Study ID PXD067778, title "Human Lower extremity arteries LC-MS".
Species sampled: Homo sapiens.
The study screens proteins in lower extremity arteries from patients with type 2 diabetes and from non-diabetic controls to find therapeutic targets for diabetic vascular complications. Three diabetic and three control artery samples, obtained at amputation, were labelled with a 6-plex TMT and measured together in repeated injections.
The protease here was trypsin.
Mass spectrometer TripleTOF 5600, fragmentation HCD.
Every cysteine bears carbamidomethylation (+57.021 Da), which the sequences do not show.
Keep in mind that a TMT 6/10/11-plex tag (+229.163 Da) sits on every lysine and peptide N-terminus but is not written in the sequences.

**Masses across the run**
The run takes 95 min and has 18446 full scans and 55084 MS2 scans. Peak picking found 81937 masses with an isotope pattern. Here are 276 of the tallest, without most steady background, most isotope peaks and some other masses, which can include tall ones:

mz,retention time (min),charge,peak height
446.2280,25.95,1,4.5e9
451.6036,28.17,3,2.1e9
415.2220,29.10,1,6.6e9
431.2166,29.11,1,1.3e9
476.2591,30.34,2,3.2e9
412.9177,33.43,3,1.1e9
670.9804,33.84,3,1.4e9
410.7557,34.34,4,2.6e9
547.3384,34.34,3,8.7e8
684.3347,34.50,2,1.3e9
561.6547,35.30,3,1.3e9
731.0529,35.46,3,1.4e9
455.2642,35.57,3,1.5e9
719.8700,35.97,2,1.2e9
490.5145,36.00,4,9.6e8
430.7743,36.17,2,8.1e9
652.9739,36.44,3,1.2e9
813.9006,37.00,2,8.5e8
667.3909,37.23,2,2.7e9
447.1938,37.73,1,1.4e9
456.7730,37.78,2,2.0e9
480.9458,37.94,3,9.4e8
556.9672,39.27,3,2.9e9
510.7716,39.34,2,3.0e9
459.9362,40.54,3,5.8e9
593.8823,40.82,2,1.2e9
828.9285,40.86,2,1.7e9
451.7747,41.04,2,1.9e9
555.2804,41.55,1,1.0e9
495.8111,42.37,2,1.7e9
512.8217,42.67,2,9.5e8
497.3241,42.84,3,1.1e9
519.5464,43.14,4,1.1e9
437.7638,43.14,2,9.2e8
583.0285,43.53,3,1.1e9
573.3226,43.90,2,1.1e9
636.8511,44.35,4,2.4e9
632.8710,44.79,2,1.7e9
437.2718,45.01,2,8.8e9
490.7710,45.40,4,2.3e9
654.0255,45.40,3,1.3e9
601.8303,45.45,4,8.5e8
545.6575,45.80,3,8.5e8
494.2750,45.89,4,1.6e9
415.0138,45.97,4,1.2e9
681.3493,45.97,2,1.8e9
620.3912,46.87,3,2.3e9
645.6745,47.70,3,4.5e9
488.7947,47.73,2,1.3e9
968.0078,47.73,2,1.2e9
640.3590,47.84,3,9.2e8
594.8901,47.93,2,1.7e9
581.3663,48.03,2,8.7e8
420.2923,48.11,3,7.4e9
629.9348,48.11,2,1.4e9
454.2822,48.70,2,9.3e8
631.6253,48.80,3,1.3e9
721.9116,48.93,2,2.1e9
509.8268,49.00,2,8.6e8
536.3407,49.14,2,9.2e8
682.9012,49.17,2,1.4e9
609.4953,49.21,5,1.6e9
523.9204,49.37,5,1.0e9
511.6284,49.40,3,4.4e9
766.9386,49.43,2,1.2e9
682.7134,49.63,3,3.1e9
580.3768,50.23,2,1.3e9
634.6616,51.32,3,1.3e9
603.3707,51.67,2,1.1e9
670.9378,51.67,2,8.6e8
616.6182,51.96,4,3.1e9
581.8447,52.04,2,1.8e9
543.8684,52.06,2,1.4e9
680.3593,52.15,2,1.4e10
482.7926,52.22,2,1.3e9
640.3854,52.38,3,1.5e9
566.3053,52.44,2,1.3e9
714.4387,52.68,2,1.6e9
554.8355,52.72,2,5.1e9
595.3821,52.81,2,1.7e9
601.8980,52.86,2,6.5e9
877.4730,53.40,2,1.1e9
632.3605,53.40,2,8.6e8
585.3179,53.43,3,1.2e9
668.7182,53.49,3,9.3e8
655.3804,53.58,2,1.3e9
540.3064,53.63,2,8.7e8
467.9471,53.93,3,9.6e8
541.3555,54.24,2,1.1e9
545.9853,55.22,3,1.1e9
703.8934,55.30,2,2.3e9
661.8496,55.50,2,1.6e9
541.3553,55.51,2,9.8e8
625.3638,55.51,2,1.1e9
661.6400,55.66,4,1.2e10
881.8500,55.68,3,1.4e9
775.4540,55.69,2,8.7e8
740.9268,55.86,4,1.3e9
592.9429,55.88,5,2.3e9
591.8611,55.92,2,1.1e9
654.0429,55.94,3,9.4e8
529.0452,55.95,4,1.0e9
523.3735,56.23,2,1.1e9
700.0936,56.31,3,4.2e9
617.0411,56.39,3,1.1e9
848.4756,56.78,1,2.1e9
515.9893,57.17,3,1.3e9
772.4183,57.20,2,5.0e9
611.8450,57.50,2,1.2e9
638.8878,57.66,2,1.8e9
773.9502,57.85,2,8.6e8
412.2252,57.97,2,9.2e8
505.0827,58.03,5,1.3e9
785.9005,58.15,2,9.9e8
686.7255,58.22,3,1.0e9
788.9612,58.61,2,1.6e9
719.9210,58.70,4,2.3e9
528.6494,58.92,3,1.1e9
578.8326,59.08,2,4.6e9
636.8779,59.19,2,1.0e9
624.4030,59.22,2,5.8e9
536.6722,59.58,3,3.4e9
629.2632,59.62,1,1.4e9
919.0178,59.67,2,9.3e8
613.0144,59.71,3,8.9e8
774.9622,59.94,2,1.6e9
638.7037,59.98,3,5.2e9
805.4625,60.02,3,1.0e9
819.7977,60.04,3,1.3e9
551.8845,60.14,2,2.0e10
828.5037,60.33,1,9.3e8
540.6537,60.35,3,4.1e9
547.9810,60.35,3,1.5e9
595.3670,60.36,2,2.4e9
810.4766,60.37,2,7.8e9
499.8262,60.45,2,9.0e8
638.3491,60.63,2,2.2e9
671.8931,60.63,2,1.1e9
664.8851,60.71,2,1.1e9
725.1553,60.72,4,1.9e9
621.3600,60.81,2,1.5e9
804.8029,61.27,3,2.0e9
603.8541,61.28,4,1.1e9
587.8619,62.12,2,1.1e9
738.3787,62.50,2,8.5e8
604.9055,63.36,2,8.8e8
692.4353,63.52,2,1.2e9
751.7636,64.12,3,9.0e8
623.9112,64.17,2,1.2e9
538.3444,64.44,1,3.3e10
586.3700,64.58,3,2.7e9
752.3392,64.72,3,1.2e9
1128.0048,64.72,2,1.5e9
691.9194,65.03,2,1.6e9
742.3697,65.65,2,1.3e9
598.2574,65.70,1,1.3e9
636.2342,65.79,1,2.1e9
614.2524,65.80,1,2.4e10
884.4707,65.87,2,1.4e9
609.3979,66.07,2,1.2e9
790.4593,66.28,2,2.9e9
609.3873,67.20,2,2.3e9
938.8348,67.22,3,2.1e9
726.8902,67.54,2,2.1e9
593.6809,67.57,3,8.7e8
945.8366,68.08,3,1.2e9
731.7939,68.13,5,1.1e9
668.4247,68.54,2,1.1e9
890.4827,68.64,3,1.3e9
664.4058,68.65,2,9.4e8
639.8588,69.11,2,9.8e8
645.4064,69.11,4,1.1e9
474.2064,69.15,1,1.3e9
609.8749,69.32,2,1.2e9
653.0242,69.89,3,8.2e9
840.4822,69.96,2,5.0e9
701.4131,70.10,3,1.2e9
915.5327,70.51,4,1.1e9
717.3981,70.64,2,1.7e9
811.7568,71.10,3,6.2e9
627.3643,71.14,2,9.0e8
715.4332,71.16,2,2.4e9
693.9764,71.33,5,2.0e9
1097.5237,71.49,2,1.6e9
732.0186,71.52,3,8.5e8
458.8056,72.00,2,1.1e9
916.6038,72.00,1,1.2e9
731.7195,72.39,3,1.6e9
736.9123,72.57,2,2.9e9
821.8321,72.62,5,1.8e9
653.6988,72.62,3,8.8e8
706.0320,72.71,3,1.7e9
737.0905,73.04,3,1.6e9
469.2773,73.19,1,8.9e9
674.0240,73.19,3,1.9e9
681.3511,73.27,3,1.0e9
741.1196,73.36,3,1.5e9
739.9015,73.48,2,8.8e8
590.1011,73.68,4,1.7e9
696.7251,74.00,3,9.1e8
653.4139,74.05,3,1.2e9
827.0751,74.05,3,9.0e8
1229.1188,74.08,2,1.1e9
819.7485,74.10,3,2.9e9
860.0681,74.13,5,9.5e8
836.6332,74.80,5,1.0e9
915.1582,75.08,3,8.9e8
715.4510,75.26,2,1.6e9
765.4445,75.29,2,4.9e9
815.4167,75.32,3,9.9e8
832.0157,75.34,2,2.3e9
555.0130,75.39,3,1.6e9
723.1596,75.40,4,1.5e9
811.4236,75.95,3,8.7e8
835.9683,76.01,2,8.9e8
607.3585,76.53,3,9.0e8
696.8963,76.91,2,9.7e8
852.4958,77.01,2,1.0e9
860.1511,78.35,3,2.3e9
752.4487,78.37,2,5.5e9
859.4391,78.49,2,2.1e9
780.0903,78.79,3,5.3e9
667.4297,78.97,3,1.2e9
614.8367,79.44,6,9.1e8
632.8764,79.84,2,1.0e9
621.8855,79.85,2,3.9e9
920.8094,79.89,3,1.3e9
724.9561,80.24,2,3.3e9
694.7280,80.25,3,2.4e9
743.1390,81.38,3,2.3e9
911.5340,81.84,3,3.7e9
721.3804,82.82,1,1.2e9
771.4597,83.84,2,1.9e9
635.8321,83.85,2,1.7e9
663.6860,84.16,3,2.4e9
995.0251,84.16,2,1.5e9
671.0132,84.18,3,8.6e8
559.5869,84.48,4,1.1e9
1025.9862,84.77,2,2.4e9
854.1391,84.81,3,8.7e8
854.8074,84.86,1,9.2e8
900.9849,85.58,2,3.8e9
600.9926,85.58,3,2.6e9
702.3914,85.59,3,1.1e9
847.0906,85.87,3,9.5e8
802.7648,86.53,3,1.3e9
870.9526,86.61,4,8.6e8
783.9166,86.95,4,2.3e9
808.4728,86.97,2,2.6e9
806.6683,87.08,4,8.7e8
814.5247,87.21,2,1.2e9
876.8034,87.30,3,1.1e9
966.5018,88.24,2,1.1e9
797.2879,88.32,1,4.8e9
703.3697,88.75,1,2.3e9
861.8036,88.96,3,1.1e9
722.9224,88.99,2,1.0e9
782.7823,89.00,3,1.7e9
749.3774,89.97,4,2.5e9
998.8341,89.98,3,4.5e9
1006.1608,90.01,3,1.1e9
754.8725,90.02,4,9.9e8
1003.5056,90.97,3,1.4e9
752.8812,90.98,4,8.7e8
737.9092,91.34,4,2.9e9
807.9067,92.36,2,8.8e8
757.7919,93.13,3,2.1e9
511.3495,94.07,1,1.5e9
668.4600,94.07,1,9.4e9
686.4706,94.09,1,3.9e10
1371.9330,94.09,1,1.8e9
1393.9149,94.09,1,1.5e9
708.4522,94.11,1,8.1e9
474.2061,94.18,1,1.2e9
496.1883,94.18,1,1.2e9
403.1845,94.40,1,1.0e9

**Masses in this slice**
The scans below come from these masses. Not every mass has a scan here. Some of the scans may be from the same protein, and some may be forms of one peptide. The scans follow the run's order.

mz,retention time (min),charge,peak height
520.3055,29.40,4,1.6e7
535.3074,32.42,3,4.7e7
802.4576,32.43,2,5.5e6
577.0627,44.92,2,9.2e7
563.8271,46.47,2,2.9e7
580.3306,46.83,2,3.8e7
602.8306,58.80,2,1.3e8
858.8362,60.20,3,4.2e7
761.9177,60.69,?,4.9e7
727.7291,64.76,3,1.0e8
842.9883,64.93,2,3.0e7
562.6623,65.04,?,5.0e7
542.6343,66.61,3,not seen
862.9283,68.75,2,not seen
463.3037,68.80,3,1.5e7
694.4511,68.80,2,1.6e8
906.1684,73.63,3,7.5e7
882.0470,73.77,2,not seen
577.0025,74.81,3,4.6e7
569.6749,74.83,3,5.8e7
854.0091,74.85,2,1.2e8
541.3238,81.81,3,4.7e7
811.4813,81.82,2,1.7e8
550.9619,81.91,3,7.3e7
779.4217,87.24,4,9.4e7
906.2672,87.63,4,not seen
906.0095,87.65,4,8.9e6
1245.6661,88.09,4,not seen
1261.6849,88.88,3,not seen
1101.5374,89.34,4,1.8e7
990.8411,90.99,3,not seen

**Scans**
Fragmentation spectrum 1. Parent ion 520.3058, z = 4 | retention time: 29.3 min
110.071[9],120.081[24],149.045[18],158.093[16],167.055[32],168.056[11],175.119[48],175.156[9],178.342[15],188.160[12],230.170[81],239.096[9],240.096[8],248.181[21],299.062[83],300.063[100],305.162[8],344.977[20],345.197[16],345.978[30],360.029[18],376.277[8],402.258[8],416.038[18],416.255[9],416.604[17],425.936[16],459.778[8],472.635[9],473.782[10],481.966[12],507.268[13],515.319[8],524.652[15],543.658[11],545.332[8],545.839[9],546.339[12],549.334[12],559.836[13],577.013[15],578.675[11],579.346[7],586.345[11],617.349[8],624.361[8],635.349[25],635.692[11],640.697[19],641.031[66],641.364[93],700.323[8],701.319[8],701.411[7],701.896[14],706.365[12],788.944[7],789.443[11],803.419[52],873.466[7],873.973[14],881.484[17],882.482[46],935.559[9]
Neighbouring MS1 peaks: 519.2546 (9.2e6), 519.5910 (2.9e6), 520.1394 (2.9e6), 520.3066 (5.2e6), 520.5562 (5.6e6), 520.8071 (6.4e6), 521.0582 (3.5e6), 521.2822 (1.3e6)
Best candidate: DKESKPAQGQFR
Assignment confidence: 99%
Other contenders: none
Source protein: Collagen alpha-1(XIV) chain (COL14A1, Q05707)
Fragment assignments:
120.081 → imm(F)
158.093 → y1-NH3
175.119 → y1
230.170 → intact tag
305.162 → y2-NH3
345.197 → b1
416.255 → b3²⁺
425.936 → b5³⁺
481.966 → b7³⁺
507.268 → y4
524.652 → b8³⁺
543.658 → b9³⁺
578.675 → y11³⁺
586.345 → b10³⁺
624.361 → y9²⁺
706.365 → y6
803.419 → y7

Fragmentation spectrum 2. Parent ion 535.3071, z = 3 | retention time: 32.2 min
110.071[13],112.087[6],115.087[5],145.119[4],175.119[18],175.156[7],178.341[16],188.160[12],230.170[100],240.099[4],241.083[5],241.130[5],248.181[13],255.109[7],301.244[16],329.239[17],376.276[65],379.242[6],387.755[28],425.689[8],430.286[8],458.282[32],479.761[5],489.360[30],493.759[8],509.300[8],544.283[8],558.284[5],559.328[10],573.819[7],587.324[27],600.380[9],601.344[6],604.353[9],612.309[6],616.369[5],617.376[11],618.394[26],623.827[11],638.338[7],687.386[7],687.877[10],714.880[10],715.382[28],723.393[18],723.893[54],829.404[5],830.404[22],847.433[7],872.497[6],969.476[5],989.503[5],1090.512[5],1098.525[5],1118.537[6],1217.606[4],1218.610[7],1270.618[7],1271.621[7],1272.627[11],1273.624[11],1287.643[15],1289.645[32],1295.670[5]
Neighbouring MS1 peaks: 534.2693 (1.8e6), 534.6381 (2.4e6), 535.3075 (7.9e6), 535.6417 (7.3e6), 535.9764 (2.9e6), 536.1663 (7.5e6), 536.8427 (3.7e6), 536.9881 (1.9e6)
Best candidate: VEEQDREIK
Assignment confidence: 99%
Other contenders: none
Source protein: Collagen alpha-1(XIV) chain (COL14A1, Q05707)
Fragment assignments:
112.087 → imm(R-NH3)
230.170 → intact tag
301.244 → a1
329.239 → b1
376.276 → y1
379.242 → y4-NH3²⁺
387.755 → y4²⁺
430.286 → a2
458.282 → b2
489.360 → y2
493.759 → b6²⁺
509.300 → y6²⁺
558.284 → b7²⁺
559.328 → a3
573.819 → y7²⁺
587.324 → b3
638.338 → y8²⁺
687.386 → a4
715.382 → b4
830.404 → b5
872.497 → y5-NH3
969.476 → b6-NH3
1098.525 → b7-NH3

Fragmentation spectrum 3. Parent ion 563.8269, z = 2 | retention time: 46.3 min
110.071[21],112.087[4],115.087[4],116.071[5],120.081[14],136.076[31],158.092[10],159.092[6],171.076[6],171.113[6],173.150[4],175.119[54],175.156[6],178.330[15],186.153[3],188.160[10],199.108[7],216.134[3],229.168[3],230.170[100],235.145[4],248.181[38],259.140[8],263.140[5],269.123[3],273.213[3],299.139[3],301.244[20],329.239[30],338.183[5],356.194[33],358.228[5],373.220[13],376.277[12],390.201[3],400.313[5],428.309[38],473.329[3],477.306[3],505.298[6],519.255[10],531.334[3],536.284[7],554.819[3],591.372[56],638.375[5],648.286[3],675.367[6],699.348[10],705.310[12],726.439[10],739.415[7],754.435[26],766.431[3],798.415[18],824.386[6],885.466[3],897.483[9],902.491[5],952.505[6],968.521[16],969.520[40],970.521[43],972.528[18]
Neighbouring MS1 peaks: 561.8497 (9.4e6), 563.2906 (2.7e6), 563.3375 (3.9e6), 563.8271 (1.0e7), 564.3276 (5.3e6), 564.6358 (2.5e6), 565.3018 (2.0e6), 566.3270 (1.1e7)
Best candidate: VVYYPTR
Assignment confidence: 99%
Other contenders: none
Source protein: Collagen alpha-1(XIV) chain (COL14A1, Q05707)
Fragment assignments:
112.087 → imm(R-NH3)
136.076 → imm(Y)
158.092 → y1-NH3
171.113 → int PT-CO
175.119 → y1
199.108 → int PT
230.170 → intact tag
235.145 → int VY-CO
259.140 → y2-NH3
263.140 → int VY
301.244 → a1
329.239 → b1
356.194 → y3-NH3
373.220 → y3
400.313 → a2
428.309 → b2
519.255 → y4-NH3
536.284 → y4
554.819 → parent-H2O²⁺
591.372 → b3
699.348 → y5
726.439 → a4
754.435 → b4
798.415 → y6

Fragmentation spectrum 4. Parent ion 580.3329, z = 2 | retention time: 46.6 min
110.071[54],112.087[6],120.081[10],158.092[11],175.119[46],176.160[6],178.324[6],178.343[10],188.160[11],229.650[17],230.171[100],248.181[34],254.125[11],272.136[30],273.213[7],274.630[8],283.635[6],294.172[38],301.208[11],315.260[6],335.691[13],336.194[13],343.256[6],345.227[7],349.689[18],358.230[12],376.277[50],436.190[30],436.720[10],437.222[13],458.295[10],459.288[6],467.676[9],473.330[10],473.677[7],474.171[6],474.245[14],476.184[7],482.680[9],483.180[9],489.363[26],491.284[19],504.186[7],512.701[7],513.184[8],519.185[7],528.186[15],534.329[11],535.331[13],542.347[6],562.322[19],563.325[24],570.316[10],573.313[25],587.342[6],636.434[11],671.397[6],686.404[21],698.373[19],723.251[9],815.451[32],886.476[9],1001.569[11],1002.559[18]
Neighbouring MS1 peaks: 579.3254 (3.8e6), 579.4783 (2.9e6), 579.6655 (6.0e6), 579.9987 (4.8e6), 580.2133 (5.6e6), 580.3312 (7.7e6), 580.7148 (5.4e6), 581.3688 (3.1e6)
Best candidate: DEVIEAVR
Assignment confidence: 99%
Other contenders: none
Source protein: Collagen alpha-1(XIV) chain (COL14A1, Q05707)
Fragment assignments:
112.087 → imm(R-NH3)
158.092 → y1-NH3
175.119 → y1
230.171 → intact tag
345.227 → y3
474.245 → b2
570.316 → y5-NH3
573.313 → b3
587.342 → y5
686.404 → b4
815.451 → b5
886.476 → b6

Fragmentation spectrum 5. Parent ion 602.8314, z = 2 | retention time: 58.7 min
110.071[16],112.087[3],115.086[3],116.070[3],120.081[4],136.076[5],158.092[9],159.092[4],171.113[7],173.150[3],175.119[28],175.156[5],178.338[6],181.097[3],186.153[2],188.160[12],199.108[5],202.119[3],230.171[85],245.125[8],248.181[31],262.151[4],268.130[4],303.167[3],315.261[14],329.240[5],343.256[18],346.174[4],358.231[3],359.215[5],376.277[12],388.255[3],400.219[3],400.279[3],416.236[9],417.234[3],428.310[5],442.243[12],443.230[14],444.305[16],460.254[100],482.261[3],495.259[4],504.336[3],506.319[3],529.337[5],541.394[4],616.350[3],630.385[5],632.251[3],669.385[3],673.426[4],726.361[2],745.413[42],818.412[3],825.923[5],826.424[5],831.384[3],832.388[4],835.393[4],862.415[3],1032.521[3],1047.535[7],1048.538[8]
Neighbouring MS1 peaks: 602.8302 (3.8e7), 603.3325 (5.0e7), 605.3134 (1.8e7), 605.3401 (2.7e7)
Best candidate: LTWDPTSR
Assignment confidence: 99%
Other contenders: none
Source protein: Collagen alpha-1(XIV) chain (COL14A1, Q05707)
Fragment assignments:
112.087 → imm(R-NH3)
158.092 → y1-NH3
159.092 → imm(W)
171.113 → int PT-CO
175.119 → y1
181.097 → int PT-H2O
199.108 → int PT
230.171 → intact tag
245.125 → y2-NH3
262.151 → y2
315.261 → a1
343.256 → b1
346.174 → y3-NH3
442.243 → y4-H2O
443.230 → y4-NH3
444.305 → b2
460.254 → y4
630.385 → b3
745.413 → b4
862.415 → y7

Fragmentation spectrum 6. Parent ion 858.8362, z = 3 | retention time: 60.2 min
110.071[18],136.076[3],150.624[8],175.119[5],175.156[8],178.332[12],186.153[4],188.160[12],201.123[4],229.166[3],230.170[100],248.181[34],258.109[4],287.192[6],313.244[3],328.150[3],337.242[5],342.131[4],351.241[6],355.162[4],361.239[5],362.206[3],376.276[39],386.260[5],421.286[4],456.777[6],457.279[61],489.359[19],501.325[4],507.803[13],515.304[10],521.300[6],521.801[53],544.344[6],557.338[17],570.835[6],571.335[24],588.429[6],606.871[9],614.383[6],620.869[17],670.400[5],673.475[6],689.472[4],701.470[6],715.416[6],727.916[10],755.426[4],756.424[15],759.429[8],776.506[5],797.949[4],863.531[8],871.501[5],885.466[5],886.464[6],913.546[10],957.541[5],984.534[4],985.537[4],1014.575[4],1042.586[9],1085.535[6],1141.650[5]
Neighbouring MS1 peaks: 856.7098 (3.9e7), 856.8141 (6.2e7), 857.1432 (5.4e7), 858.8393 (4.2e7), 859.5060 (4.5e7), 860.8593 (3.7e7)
Best candidate: GGKPDEVVVDGTVSSTVLK
Assignment confidence: 99%
Other contenders: none
Source protein: Collagen alpha-1(XIV) chain (COL14A1, Q05707)
Fragment assignments:
201.123 → int TV
230.170 → intact tag
287.192 → b1
342.131 → int PDE
351.241 → b3²⁺
376.276 → y1
457.279 → b5²⁺
489.359 → y2
521.801 → b6²⁺
571.335 → b7²⁺
588.429 → y3
620.869 → b8²⁺
670.400 → b9²⁺
673.475 → a3
689.472 → y4
701.470 → b3
727.916 → b10²⁺
756.424 → b11²⁺
776.506 → y5
797.949 → b12-H2O²⁺
863.531 → y6
913.546 → b5
985.537 → b16-NH3²⁺
1042.586 → b6
1141.650 → b7

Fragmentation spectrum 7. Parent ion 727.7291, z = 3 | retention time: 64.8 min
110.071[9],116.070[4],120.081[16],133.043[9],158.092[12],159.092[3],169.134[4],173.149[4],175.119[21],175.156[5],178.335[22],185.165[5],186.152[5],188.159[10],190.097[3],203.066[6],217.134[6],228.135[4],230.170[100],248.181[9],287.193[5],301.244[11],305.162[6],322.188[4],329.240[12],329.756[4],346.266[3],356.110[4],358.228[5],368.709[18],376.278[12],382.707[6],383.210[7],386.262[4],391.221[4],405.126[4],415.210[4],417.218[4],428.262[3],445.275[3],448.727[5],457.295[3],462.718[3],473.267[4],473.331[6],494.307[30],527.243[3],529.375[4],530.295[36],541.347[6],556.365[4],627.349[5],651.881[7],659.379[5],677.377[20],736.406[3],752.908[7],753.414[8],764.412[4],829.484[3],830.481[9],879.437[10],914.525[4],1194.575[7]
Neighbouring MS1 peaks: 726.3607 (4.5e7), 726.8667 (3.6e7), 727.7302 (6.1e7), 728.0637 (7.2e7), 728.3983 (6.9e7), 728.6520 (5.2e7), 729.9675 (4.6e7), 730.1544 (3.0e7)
Best candidate: VKWDISDSDVQQFR
Assignment confidence: 90%
Other contenders: none
Source protein: Collagen alpha-1(XIV) chain (COL14A1, Q05707)
Fragment assignments:
120.081 → imm(F)
158.092 → y1-NH3
159.092 → imm(W)
175.119 → y1
230.170 → intact tag
301.244 → a1
305.162 → y2-NH3
322.188 → y2
329.240 → b1
405.126 → int SDSD
494.307 → b4²⁺
651.881 → b7²⁺
677.377 → y5
752.908 → b9²⁺
753.414 → b9²⁺ 13C
879.437 → y7
1194.575 → y10

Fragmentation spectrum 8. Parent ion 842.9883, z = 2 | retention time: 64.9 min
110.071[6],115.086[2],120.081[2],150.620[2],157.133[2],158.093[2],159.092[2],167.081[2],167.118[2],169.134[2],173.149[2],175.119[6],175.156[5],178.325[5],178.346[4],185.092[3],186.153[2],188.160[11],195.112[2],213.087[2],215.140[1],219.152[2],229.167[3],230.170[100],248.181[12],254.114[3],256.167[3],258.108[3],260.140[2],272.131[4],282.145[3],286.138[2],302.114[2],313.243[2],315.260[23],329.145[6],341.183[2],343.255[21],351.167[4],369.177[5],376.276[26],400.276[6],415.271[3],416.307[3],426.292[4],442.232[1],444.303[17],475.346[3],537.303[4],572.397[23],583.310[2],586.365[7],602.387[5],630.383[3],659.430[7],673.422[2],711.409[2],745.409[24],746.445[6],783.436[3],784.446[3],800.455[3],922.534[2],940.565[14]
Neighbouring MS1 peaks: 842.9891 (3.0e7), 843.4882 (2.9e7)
Best candidate: ITWDPPSSPVK
Assignment confidence: 99%
Other contenders: none
Source protein: Collagen alpha-1(XIV) chain (COL14A1, Q05707)
Fragment assignments:
159.092 → imm(W)
230.170 → intact tag
282.145 → int PPS
315.260 → a1
343.255 → b1
369.177 → int PPSS
376.276 → y1
416.307 → a2
426.292 → b2-H2O
444.303 → b2
475.346 → y2
572.397 → y3
602.387 → a3
630.383 → b3
659.430 → y4
745.409 → b4
940.565 → y7

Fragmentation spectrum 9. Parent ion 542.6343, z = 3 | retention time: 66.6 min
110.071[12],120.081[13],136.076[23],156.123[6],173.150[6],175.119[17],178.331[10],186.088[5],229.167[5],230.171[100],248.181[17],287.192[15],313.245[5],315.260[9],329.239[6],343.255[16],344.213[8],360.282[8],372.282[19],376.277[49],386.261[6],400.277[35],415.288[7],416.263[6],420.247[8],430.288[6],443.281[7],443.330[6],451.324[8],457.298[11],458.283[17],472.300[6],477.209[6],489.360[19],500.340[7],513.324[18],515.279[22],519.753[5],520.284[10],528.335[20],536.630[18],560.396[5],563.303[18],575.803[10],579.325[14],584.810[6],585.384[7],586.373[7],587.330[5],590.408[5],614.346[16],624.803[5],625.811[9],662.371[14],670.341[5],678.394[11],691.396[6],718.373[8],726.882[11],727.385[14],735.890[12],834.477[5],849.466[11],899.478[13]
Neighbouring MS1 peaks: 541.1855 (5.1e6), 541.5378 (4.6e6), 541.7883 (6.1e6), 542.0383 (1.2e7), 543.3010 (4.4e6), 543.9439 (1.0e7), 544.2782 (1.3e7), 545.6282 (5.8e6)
Against scan 2, this peptide measures about 21.98 Da heavier. The peaks in common include that scan's b1, b2, b3, y1 and y2. Shifted by that mass, divided by the ion's charge: scan 2's y6²⁺ to 520.284, y7²⁺ to 584.810.
Best candidate: VEEQDREIK with a sodium ion in place of a proton (+21.982 Da) (unlocalised)
Assignment confidence: 90%
Other contenders: none
Source protein: Collagen alpha-1(XIV) chain (COL14A1, Q05707)
Fragment assignments:
230.171 → intact tag
329.239 → b1
376.277 → y1
430.288 → a2
458.283 → b2
489.360 → y2
520.284 → y6²⁺
536.630 → parent-H2O³⁺
575.803 → y7-H2O²⁺
584.810 → y7²⁺
587.330 → b3
625.811 → b8²⁺

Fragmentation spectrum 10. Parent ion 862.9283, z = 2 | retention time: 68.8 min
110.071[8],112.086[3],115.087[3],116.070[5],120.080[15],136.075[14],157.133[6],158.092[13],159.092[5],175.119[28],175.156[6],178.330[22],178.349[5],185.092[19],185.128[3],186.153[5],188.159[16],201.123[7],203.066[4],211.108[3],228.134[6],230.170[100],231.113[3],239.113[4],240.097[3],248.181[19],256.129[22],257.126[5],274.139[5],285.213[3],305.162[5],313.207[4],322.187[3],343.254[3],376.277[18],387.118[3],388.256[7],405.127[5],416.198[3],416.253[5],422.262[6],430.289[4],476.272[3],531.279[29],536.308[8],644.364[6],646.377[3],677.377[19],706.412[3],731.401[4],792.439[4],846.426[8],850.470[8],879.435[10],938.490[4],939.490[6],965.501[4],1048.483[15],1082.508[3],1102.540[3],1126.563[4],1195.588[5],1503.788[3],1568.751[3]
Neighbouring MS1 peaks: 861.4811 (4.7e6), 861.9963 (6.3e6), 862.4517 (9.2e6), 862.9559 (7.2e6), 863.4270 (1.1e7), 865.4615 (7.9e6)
Relative to scan 7, this peptide measures about 456.32 Da lighter. The peaks in common include scan 7's y1, y2, y5 and y7.
Best candidate: WDISDSDVQQFR
Assignment confidence: 99%
Other contenders: none
Source protein: Collagen alpha-1(XIV) chain (COL14A1, Q05707)
Fragment assignments:
112.086 → imm(R-NH3)
120.080 → imm(F)
158.092 → y1-NH3
159.092 → imm(W)
175.119 → y1
230.170 → intact tag
305.162 → y2-NH3
322.187 → y2
388.256 → a1
405.127 → int SDSD
416.253 → b1
531.279 → b2
644.364 → b3
677.377 → y5
731.401 → b4
846.426 → b5
879.435 → y7
1048.483 → b7

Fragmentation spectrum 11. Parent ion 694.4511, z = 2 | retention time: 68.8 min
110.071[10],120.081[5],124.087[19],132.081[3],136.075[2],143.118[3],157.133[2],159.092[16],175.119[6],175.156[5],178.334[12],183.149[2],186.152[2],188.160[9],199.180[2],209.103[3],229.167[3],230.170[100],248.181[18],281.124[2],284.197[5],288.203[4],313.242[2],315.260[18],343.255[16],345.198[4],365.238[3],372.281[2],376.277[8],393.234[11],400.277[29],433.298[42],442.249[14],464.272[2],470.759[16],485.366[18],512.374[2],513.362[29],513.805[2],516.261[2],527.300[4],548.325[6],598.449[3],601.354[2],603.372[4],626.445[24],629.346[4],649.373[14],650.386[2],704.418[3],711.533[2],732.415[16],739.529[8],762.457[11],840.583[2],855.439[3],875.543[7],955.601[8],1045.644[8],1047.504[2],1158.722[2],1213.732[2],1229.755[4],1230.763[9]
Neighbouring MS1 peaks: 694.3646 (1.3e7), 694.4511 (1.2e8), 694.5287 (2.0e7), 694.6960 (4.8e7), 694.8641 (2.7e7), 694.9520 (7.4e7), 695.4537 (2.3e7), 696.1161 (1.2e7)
Best candidate: IGILITDGK
Assignment confidence: 99%
Other contenders: none
Source protein: Collagen alpha-1(XIV) chain (COL14A1, Q05707)
Fragment assignments:
230.170 → intact tag
284.197 → int GIL
315.260 → a1
343.255 → b1
372.281 → a2
376.277 → y1
400.277 → b2
433.298 → y2
485.366 → a3
513.362 → b3
548.325 → y3
598.449 → a4
626.445 → b4
649.373 → y4
711.533 → a5
739.529 → b5
762.457 → y5
840.583 → b6
875.543 → y6
955.601 → b7
1045.644 → y8

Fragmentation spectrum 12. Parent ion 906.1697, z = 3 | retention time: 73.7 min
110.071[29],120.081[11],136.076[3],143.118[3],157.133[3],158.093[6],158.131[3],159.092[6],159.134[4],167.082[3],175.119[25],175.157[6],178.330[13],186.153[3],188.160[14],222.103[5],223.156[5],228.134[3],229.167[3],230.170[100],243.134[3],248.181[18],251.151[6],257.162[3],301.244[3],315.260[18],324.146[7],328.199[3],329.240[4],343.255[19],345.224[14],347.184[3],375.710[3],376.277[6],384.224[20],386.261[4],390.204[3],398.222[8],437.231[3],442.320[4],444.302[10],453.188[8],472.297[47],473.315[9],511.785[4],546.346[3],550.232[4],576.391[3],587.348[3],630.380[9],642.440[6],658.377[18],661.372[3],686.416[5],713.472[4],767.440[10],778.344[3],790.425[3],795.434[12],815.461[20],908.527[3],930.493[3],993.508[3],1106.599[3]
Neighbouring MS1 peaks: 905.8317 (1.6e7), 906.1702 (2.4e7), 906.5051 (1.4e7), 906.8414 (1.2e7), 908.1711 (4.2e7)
Best candidate: IEWHLNAFSTKDEVIEAVR picked at isotope +1
Assignment confidence: 99%
Other contenders: none
Source protein: Collagen alpha-1(XIV) chain (COL14A1, Q05707)
Fragment assignments:
110.071 → imm(H)
120.081 → imm(F)
158.093 → y1-NH3
159.092 → imm(W)
175.119 → y1
223.156 → int HL-CO
228.134 → int LN
230.170 → intact tag
243.134 → int IE
251.151 → int HL
257.162 → y2-NH3
315.260 → a1
324.146 → int WH
328.199 → y3-NH3
343.255 → b1
345.224 → y3
398.222 → b4²⁺
437.231 → int WHL
444.302 → a2
453.188 → int EWH
472.297 → b2
511.785 → b6²⁺
546.346 → int STK
587.348 → y5
630.380 → a3
658.377 → b3
661.372 → int STKD
686.416 → y6
767.440 → a4
795.434 → b4
815.461 → y7
908.527 → b5
930.493 → y8

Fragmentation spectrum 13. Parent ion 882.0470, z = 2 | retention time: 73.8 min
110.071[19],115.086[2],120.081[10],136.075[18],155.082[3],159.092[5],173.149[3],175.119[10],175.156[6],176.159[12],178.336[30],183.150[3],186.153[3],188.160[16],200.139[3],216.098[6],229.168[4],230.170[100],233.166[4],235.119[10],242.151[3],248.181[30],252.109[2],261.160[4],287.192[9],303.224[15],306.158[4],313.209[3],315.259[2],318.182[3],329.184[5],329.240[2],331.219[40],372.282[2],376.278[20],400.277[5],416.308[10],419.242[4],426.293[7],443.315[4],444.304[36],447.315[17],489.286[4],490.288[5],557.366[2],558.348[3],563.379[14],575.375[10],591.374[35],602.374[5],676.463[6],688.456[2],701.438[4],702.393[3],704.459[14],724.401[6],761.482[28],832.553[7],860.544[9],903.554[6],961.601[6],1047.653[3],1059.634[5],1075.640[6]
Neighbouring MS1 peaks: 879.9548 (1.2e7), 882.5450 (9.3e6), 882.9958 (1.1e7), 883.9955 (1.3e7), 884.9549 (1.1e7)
Best candidate: TLFLGVTNLQAK
Assignment confidence: 99%
Other contenders: none
Source protein: Collagen alpha-1(XIV) chain (COL14A1, Q05707)
Fragment assignments:
120.081 → imm(F)
216.098 → int TN
230.170 → intact tag
233.166 → int LF-CO
242.151 → int LQ
261.160 → int LF
303.224 → a1
318.182 → int FLG
329.184 → int TNL
331.219 → b1
376.278 → y1
416.308 → a2
426.293 → b2-H2O
444.304 → b2
447.315 → y2
557.366 → y3-H2O
558.348 → y3-NH3
563.379 → a3
575.375 → y3
591.374 → b3
676.463 → a4
688.456 → y4
704.459 → b4
761.482 → b5
832.553 → a6
860.544 → b6
903.554 → y6
961.601 → b7
1059.634 → y8
1075.640 → b8

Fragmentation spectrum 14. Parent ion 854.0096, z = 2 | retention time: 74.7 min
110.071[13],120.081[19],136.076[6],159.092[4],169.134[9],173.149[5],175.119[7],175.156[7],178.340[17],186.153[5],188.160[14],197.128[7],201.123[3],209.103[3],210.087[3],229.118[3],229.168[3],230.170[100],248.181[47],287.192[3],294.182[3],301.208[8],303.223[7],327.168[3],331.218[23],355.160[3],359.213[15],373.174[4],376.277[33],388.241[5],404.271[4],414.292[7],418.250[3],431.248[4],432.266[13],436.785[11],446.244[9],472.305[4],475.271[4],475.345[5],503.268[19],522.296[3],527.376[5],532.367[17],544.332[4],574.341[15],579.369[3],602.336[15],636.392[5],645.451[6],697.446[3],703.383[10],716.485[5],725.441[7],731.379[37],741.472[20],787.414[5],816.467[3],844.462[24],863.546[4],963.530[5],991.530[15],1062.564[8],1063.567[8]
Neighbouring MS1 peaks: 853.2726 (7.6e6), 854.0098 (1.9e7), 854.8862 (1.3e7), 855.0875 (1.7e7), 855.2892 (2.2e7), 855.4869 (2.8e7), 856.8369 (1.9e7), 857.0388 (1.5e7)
Best candidate: ESGVELFAIGVK
Assignment confidence: 99%
Other contenders: none
Source protein: Collagen alpha-1(XIV) chain (COL14A1, Q05707)
Fragment assignments:
120.081 → imm(F)
230.170 → intact tag
331.218 → a1
359.213 → b1
373.174 → int SGVE
376.277 → y1
418.250 → a2
446.244 → b2
475.271 → a3
475.345 → y2
503.268 → b3
532.367 → y3
574.341 → a4
602.336 → b4
645.451 → y4
703.383 → a5
716.485 → y5
731.379 → b5
816.467 → a6
844.462 → b6
963.530 → a7
991.530 → b7
1062.564 → b8
1063.567 → b8 13C

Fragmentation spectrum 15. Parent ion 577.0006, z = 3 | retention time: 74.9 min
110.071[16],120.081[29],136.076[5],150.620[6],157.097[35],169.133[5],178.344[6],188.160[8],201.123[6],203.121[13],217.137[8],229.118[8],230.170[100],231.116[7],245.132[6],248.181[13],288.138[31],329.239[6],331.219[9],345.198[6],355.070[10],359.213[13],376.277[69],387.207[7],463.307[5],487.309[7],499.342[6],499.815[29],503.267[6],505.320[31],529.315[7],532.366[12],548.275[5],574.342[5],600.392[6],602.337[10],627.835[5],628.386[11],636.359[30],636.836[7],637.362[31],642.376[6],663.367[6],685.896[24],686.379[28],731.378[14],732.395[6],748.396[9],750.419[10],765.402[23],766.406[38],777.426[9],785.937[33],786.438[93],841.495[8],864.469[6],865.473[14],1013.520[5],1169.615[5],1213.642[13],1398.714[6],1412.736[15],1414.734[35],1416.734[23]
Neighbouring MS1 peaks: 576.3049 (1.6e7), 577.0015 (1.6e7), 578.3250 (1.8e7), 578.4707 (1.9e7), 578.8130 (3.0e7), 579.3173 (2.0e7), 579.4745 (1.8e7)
Best candidate: unknown

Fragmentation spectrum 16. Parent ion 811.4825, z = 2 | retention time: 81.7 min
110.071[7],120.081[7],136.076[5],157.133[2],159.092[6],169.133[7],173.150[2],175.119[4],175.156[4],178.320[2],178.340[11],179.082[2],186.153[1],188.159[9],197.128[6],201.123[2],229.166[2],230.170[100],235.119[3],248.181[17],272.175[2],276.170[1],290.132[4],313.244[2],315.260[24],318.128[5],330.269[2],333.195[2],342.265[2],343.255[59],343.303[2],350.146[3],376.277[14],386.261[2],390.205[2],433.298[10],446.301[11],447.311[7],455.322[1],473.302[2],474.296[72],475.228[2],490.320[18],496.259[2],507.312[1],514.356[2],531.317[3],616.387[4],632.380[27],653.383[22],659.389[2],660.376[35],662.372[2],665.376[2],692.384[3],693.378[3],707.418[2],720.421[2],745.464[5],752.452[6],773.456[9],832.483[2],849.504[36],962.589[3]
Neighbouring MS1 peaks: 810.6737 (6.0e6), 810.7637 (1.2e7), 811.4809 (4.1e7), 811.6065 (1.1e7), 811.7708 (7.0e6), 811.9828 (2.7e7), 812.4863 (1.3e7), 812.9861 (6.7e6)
Best candidate: LMWIPVYGGK
Assignment confidence: 99%
Other contenders: none
Source protein: Collagen alpha-1(XIV) chain (COL14A1, Q05707)
Fragment assignments:
136.076 → imm(Y)
159.092 → imm(W)
169.133 → int PV-CO
197.128 → int PV
230.170 → intact tag
290.132 → int MW-CO
315.260 → a1
318.128 → int MW
343.255 → b1
376.277 → y1
433.298 → y2
446.301 → a2
474.296 → b2
490.320 → y3
632.380 → a3
653.383 → y4
660.376 → b3
745.464 → a4
752.452 → y5
773.456 → b4
832.483 → y6-NH3
849.504 → y6
962.589 → y7

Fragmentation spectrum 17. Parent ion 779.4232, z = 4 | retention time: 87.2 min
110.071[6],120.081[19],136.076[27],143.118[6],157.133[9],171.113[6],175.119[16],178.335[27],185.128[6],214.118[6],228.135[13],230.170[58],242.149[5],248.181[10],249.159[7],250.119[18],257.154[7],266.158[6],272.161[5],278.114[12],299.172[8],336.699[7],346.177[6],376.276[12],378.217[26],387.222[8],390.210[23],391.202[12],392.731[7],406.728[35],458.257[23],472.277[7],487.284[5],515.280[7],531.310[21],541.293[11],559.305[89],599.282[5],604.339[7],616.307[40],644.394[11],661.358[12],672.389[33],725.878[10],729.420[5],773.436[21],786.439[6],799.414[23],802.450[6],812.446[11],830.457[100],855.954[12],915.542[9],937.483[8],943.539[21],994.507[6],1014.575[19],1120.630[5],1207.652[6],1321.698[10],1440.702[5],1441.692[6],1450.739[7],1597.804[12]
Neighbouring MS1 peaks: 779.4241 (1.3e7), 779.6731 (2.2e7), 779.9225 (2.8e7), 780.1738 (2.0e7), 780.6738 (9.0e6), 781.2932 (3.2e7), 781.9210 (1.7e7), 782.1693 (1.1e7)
Best candidate: GGNTLTGLALNYIFENSFKPEAGSR
Assignment confidence: 99%
Other contenders: none
Source protein: Collagen alpha-1(XIV) chain (COL14A1, Q05707)
Fragment assignments:
120.081 → imm(F)
136.076 → imm(Y)
143.118 → int GL-CO
157.133 → int LA-CO
171.113 → int GL
175.119 → y1
185.128 → int LA
228.135 → int LN
230.170 → intact tag
242.149 → int GLA
250.119 → int NY-CO
272.161 → int LTG
278.114 → int NY
299.172 → int ALN
390.210 → y4
458.257 → b3
487.284 → y7²⁺
531.310 → a4
541.293 → b4-H2O
559.305 → b4
599.282 → y6-NH3
604.339 → y9²⁺
616.307 → y6
644.394 → a5
661.358 → y10²⁺
672.389 → b5
725.878 → y11²⁺
773.436 → b6
799.414 → y12²⁺
812.446 → b7-H2O
830.457 → b7
855.954 → y13²⁺
915.542 → a8
937.483 → y14²⁺
943.539 → b8
994.507 → y15²⁺
1014.575 → b9
1120.630 → y8
1207.652 → y9
1321.698 → y10
1450.739 → y11
1597.804 → y12

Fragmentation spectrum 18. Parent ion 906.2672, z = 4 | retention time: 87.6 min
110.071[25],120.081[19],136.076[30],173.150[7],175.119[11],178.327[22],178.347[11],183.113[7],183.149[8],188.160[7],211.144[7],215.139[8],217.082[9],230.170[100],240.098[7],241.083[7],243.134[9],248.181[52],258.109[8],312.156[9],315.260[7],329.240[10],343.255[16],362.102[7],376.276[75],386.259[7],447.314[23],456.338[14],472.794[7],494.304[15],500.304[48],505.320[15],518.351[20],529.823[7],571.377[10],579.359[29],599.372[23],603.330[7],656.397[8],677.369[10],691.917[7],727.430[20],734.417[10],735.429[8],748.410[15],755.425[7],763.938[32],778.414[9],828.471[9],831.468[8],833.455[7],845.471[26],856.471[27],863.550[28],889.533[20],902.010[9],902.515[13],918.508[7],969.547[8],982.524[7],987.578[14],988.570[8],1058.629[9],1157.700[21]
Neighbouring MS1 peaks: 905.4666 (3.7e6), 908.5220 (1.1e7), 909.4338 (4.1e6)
Best candidate: VKWDAVPGASGYLILYAPLTEGLAGDEK picked at isotope +1
Assignment confidence: 90%
Other contenders: none
Source protein: Collagen alpha-1(XIV) chain (COL14A1, Q05707)
Fragment assignments:
136.076 → imm(Y)
230.170 → intact tag
329.240 → b1
376.276 → y1
494.304 → b4²⁺
505.320 → y2
529.823 → b5²⁺
579.359 → b6²⁺
603.330 → y3-NH3
656.397 → b8²⁺
677.369 → y4
691.917 → b9²⁺
735.429 → b10²⁺
748.410 → y5
755.425 → b11-NH3²⁺
763.938 → b11²⁺
845.471 → b12²⁺
902.010 → b13²⁺
902.515 → b13²⁺ 13C
918.508 → y7
1058.629 → b5
1157.700 → b6

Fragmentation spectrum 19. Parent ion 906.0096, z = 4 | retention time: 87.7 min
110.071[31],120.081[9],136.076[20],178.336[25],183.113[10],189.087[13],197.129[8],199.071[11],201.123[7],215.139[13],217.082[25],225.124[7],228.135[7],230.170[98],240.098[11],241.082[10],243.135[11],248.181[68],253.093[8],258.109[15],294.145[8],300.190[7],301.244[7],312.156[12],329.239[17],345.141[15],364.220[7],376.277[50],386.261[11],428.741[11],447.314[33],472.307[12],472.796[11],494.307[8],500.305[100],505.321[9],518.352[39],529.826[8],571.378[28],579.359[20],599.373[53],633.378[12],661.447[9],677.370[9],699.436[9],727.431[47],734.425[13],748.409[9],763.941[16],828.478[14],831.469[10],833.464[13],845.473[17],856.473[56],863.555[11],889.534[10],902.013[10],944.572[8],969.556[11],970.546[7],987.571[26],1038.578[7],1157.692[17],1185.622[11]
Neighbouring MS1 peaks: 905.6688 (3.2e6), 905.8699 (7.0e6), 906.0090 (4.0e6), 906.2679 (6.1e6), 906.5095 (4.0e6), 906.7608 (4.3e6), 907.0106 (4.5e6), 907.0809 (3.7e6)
Best candidate: VKWDAVPGASGYLILYAPLTEGLAGDEK
Assignment confidence: 90%
Other contenders: none
Source protein: Collagen alpha-1(XIV) chain (COL14A1, Q05707)
Fragment assignments:
136.076 → imm(Y)
230.170 → intact tag
301.244 → a1
329.239 → b1
376.277 → y1
494.307 → b4²⁺
505.321 → y2
529.826 → b5²⁺
579.359 → b6²⁺
677.370 → y4
748.409 → y5
763.941 → b11²⁺
845.473 → b12²⁺
902.013 → b13²⁺

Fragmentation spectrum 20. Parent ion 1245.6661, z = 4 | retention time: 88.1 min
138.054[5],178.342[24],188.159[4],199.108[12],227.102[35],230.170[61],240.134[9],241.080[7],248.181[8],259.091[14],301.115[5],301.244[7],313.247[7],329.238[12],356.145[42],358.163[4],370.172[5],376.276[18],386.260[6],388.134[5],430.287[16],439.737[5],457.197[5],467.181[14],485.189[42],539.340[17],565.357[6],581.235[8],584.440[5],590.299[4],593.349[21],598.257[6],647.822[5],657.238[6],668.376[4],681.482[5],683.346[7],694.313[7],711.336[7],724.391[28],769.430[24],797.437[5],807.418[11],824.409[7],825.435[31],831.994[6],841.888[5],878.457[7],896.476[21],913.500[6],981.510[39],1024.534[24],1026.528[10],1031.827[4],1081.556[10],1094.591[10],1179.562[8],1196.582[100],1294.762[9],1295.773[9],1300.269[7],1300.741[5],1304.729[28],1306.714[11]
Best candidate: VTYMTAQGDPEEEVIGTVMVPGSQNN(deam)LLLKPLLPDTEYK picked at isotope +1
Assignment confidence: 25%
Other contenders: VTYMTAQGDPEEEVIGTVMVPGSQNNLLLKPLLPDTEYK picked at isotope +2 (prob. 25%); VTYMTAQGDPEEEVIGTVMVPGSQN(deam)NLLLKPLLPDTEYK picked at isotope +1 (prob. 25%); VTYMTAQGDPEEEVIGTVMVPGSQ(deam)NNLLLKPLLPDTEYK picked at isotope +1 (prob. 5%)
The extra dalton could be deamidation or an isotope peak.
Source protein: Collagen alpha-1(XIV) chain (COL14A1, Q05707)
Fragment assignments, assuming the first:
199.108 → int PE-CO
227.102 → int PE
230.170 → intact tag
241.080 → int EE-H2O
259.091 → int EE
301.115 → int QGD
301.244 → a1
329.238 → b1
356.145 → int PEE
358.163 → int EEV
370.172 → int PGSQ
376.276 → y1
388.134 → int EEE
430.287 → b2
485.189 → int PEEE
539.340 → y2
565.357 → a3
593.349 → b3
668.376 → y3
681.482 → int LLKP
724.391 → b4
769.430 → y4
825.435 → b5
878.457 → b6-H2O
896.476 → b6
981.510 → y6
1024.534 → b7
1081.556 → b8
1094.591 → y7
1179.562 → b9-NH3
1196.582 → b9
1304.729 → y9

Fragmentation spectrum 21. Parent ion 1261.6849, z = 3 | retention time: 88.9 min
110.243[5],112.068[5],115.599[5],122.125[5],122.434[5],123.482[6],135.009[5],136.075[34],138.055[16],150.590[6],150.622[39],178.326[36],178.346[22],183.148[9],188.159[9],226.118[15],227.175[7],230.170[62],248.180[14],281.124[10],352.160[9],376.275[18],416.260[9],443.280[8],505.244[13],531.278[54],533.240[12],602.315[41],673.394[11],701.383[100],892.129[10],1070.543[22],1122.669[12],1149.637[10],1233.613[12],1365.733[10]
Best candidate: WDAVPGASGYLILYAPLTEGLAGDEKEMK picked at isotope +1
Assignment confidence: 90%
Other contenders: none
Source protein: Collagen alpha-1(XIV) chain (COL14A1, Q05707)
Fragment assignments:
136.075 → imm(Y)
226.118 → int PGA
227.175 → int LI
230.170 → intact tag
376.275 → y1
531.278 → b2
533.240 → int PGASGY
602.315 → b3
701.383 → b4
1070.543 → b9
1122.669 → y5
1233.613 → b10
1365.733 → y8

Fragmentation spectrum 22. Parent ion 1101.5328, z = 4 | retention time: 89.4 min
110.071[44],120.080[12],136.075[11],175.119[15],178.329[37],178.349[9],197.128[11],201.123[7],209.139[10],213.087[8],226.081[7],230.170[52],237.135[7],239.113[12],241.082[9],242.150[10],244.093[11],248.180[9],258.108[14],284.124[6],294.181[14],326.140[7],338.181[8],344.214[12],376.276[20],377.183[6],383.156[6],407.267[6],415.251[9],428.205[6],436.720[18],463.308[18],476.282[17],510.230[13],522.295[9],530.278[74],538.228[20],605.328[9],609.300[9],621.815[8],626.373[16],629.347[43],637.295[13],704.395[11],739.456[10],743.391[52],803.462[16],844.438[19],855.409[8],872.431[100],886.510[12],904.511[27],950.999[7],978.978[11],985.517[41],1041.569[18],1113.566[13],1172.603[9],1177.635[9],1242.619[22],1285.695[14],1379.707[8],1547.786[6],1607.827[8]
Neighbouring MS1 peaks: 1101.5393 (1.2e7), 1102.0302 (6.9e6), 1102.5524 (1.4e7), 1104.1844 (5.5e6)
Best candidate: NADVNELQEIASEPDSTHVYN(deam)VAEFDLMHTVVESLTR
Assignment confidence: 75%
Other contenders: NADVNELQEIASEPDSTHVYNVAEFDLMHTVVESLTR picked at isotope +1 (prob. 15%)
The extra dalton could be deamidation or an isotope peak.
Source protein: Collagen alpha-1(XIV) chain (COL14A1, Q05707)
Fragment assignments, assuming the first:
110.071 → imm(H)
120.080 → imm(F)
136.075 → imm(Y)
175.119 → y1
201.123 → int TV
209.139 → int HV-CO
213.087 → int PD
226.081 → int NE-H2O
230.170 → intact tag
237.135 → int HV
239.113 → int TH
242.150 → int LQ
244.093 → int NE
258.108 → int QE
338.181 → int THV
344.214 → b1
415.251 → b2
476.282 → y4
530.278 → b3
538.228 → int PDSTH
605.328 → y5
629.347 → b4
637.295 → int PDSTHV
704.395 → y6
743.391 → b5
803.462 → y7
844.438 → a6
855.409 → b6-NH3
872.431 → b6
904.511 → y8
985.517 → b7
1041.569 → y9
1113.566 → b8
1172.603 → y10
1242.619 → b9
1285.695 → y11
1547.786 → y13

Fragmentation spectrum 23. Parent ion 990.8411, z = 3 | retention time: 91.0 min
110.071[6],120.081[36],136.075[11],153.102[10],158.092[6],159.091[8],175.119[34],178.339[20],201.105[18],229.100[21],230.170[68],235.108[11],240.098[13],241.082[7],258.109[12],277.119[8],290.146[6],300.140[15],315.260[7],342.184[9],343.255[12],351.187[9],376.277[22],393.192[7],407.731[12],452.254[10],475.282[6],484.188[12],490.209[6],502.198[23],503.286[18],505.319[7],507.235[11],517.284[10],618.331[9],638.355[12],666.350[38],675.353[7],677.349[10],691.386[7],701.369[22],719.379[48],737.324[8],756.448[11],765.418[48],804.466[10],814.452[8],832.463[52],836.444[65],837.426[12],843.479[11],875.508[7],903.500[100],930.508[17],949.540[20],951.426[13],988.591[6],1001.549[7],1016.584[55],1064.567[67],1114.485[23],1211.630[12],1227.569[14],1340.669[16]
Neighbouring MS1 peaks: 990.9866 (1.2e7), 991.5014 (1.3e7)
Best candidate: GTETTLALPMASDLLLYDVTENSMR
Assignment confidence: 99%
Other contenders: none
Source protein: Collagen alpha-1(XIV) chain (COL14A1, Q05707)
Fragment assignments:
136.075 → imm(Y)
158.092 → y1-NH3
175.119 → y1
230.170 → intact tag
300.140 → int PMA
342.184 → int LPM
393.192 → y3
490.209 → y4-NH3
502.198 → int PMASD
507.235 → y4
517.284 → b3
618.331 → b4
691.386 → a5
701.369 → b5-H2O
719.379 → b5
737.324 → y6
804.466 → a6
814.452 → b6-H2O
832.463 → b6
875.508 → a7
903.500 → b7
951.426 → y8
988.591 → a8
1016.584 → b8
1114.485 → y9
1227.569 → y10

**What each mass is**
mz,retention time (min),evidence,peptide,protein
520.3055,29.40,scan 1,DKESKPAQGQFR,COL14A1
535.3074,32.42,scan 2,VEEQDREIK,COL14A1
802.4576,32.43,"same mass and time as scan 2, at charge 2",VEEQDREIK,COL14A1
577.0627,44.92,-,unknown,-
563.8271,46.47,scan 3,VVYYPTR,COL14A1
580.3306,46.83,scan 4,DEVIEAVR,COL14A1
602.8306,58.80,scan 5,LTWDPTSR,COL14A1
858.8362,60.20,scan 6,GGKPDEVVVDGTVSSTVLK,COL14A1
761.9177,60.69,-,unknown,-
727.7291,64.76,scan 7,VKWDISDSDVQQFR,COL14A1
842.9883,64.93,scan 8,ITWDPPSSPVK,COL14A1
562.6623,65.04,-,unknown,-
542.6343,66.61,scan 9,VEEQDREIK with a sodium ion in place of a proton (+21.982 Da); the site is not settled,COL14A1
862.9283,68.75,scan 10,WDISDSDVQQFR,COL14A1
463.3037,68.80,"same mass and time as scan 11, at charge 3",IGILITDGK,COL14A1
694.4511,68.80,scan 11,IGILITDGK,COL14A1
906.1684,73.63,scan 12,IEWHLNAFSTKDEVIEAVR picked at isotope +1,COL14A1
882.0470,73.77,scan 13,TLFLGVTNLQAK,COL14A1
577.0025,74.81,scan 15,unknown,-
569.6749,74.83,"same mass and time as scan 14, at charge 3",ESGVELFAIGVK,COL14A1
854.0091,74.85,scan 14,ESGVELFAIGVK,COL14A1
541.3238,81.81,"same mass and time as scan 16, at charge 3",LMWIPVYGGK,COL14A1
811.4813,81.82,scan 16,LMWIPVYGGK,COL14A1
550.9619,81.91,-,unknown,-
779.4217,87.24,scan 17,GGNTLTGLALNYIFENSFKPEAGSR,COL14A1
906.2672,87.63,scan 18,VKWDAVPGASGYLILYAPLTEGLAGDEK picked at isotope +1,COL14A1
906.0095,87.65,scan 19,VKWDAVPGASGYLILYAPLTEGLAGDEK,COL14A1
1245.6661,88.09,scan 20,VTYMTAQGDPEEEVIGTVMVPGSQNN(deam)LLLKPLLPDTEYK picked at isotope +1 (uncertain),COL14A1
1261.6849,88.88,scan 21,WDAVPGASGYLILYAPLTEGLAGDEKEMK picked at isotope +1,COL14A1
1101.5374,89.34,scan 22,NADVNELQEIASEPDSTHVYN(deam)VAEFDLMHTVVESLTR (uncertain),COL14A1
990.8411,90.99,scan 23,GTETTLALPMASDLLLYDVTENSMR,COL14A1

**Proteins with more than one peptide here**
- Scans 1, 2, 3, 4, 5, 6, 7, 8, 9, 10, 11, 12, 13, 14, 16, 17, 18, 19, 20, 21, 22 and 23: 20 peptides of Collagen alpha-1(XIV) chain (COL14A1, Q05707). These scans cover residues 105-116, 208-226, 232-256, 262-270, 284-332, 338-346, 385-410, 436-491, 553-560, 656-665, 753-805, 847-857 and 917-928 of its 1796 residues.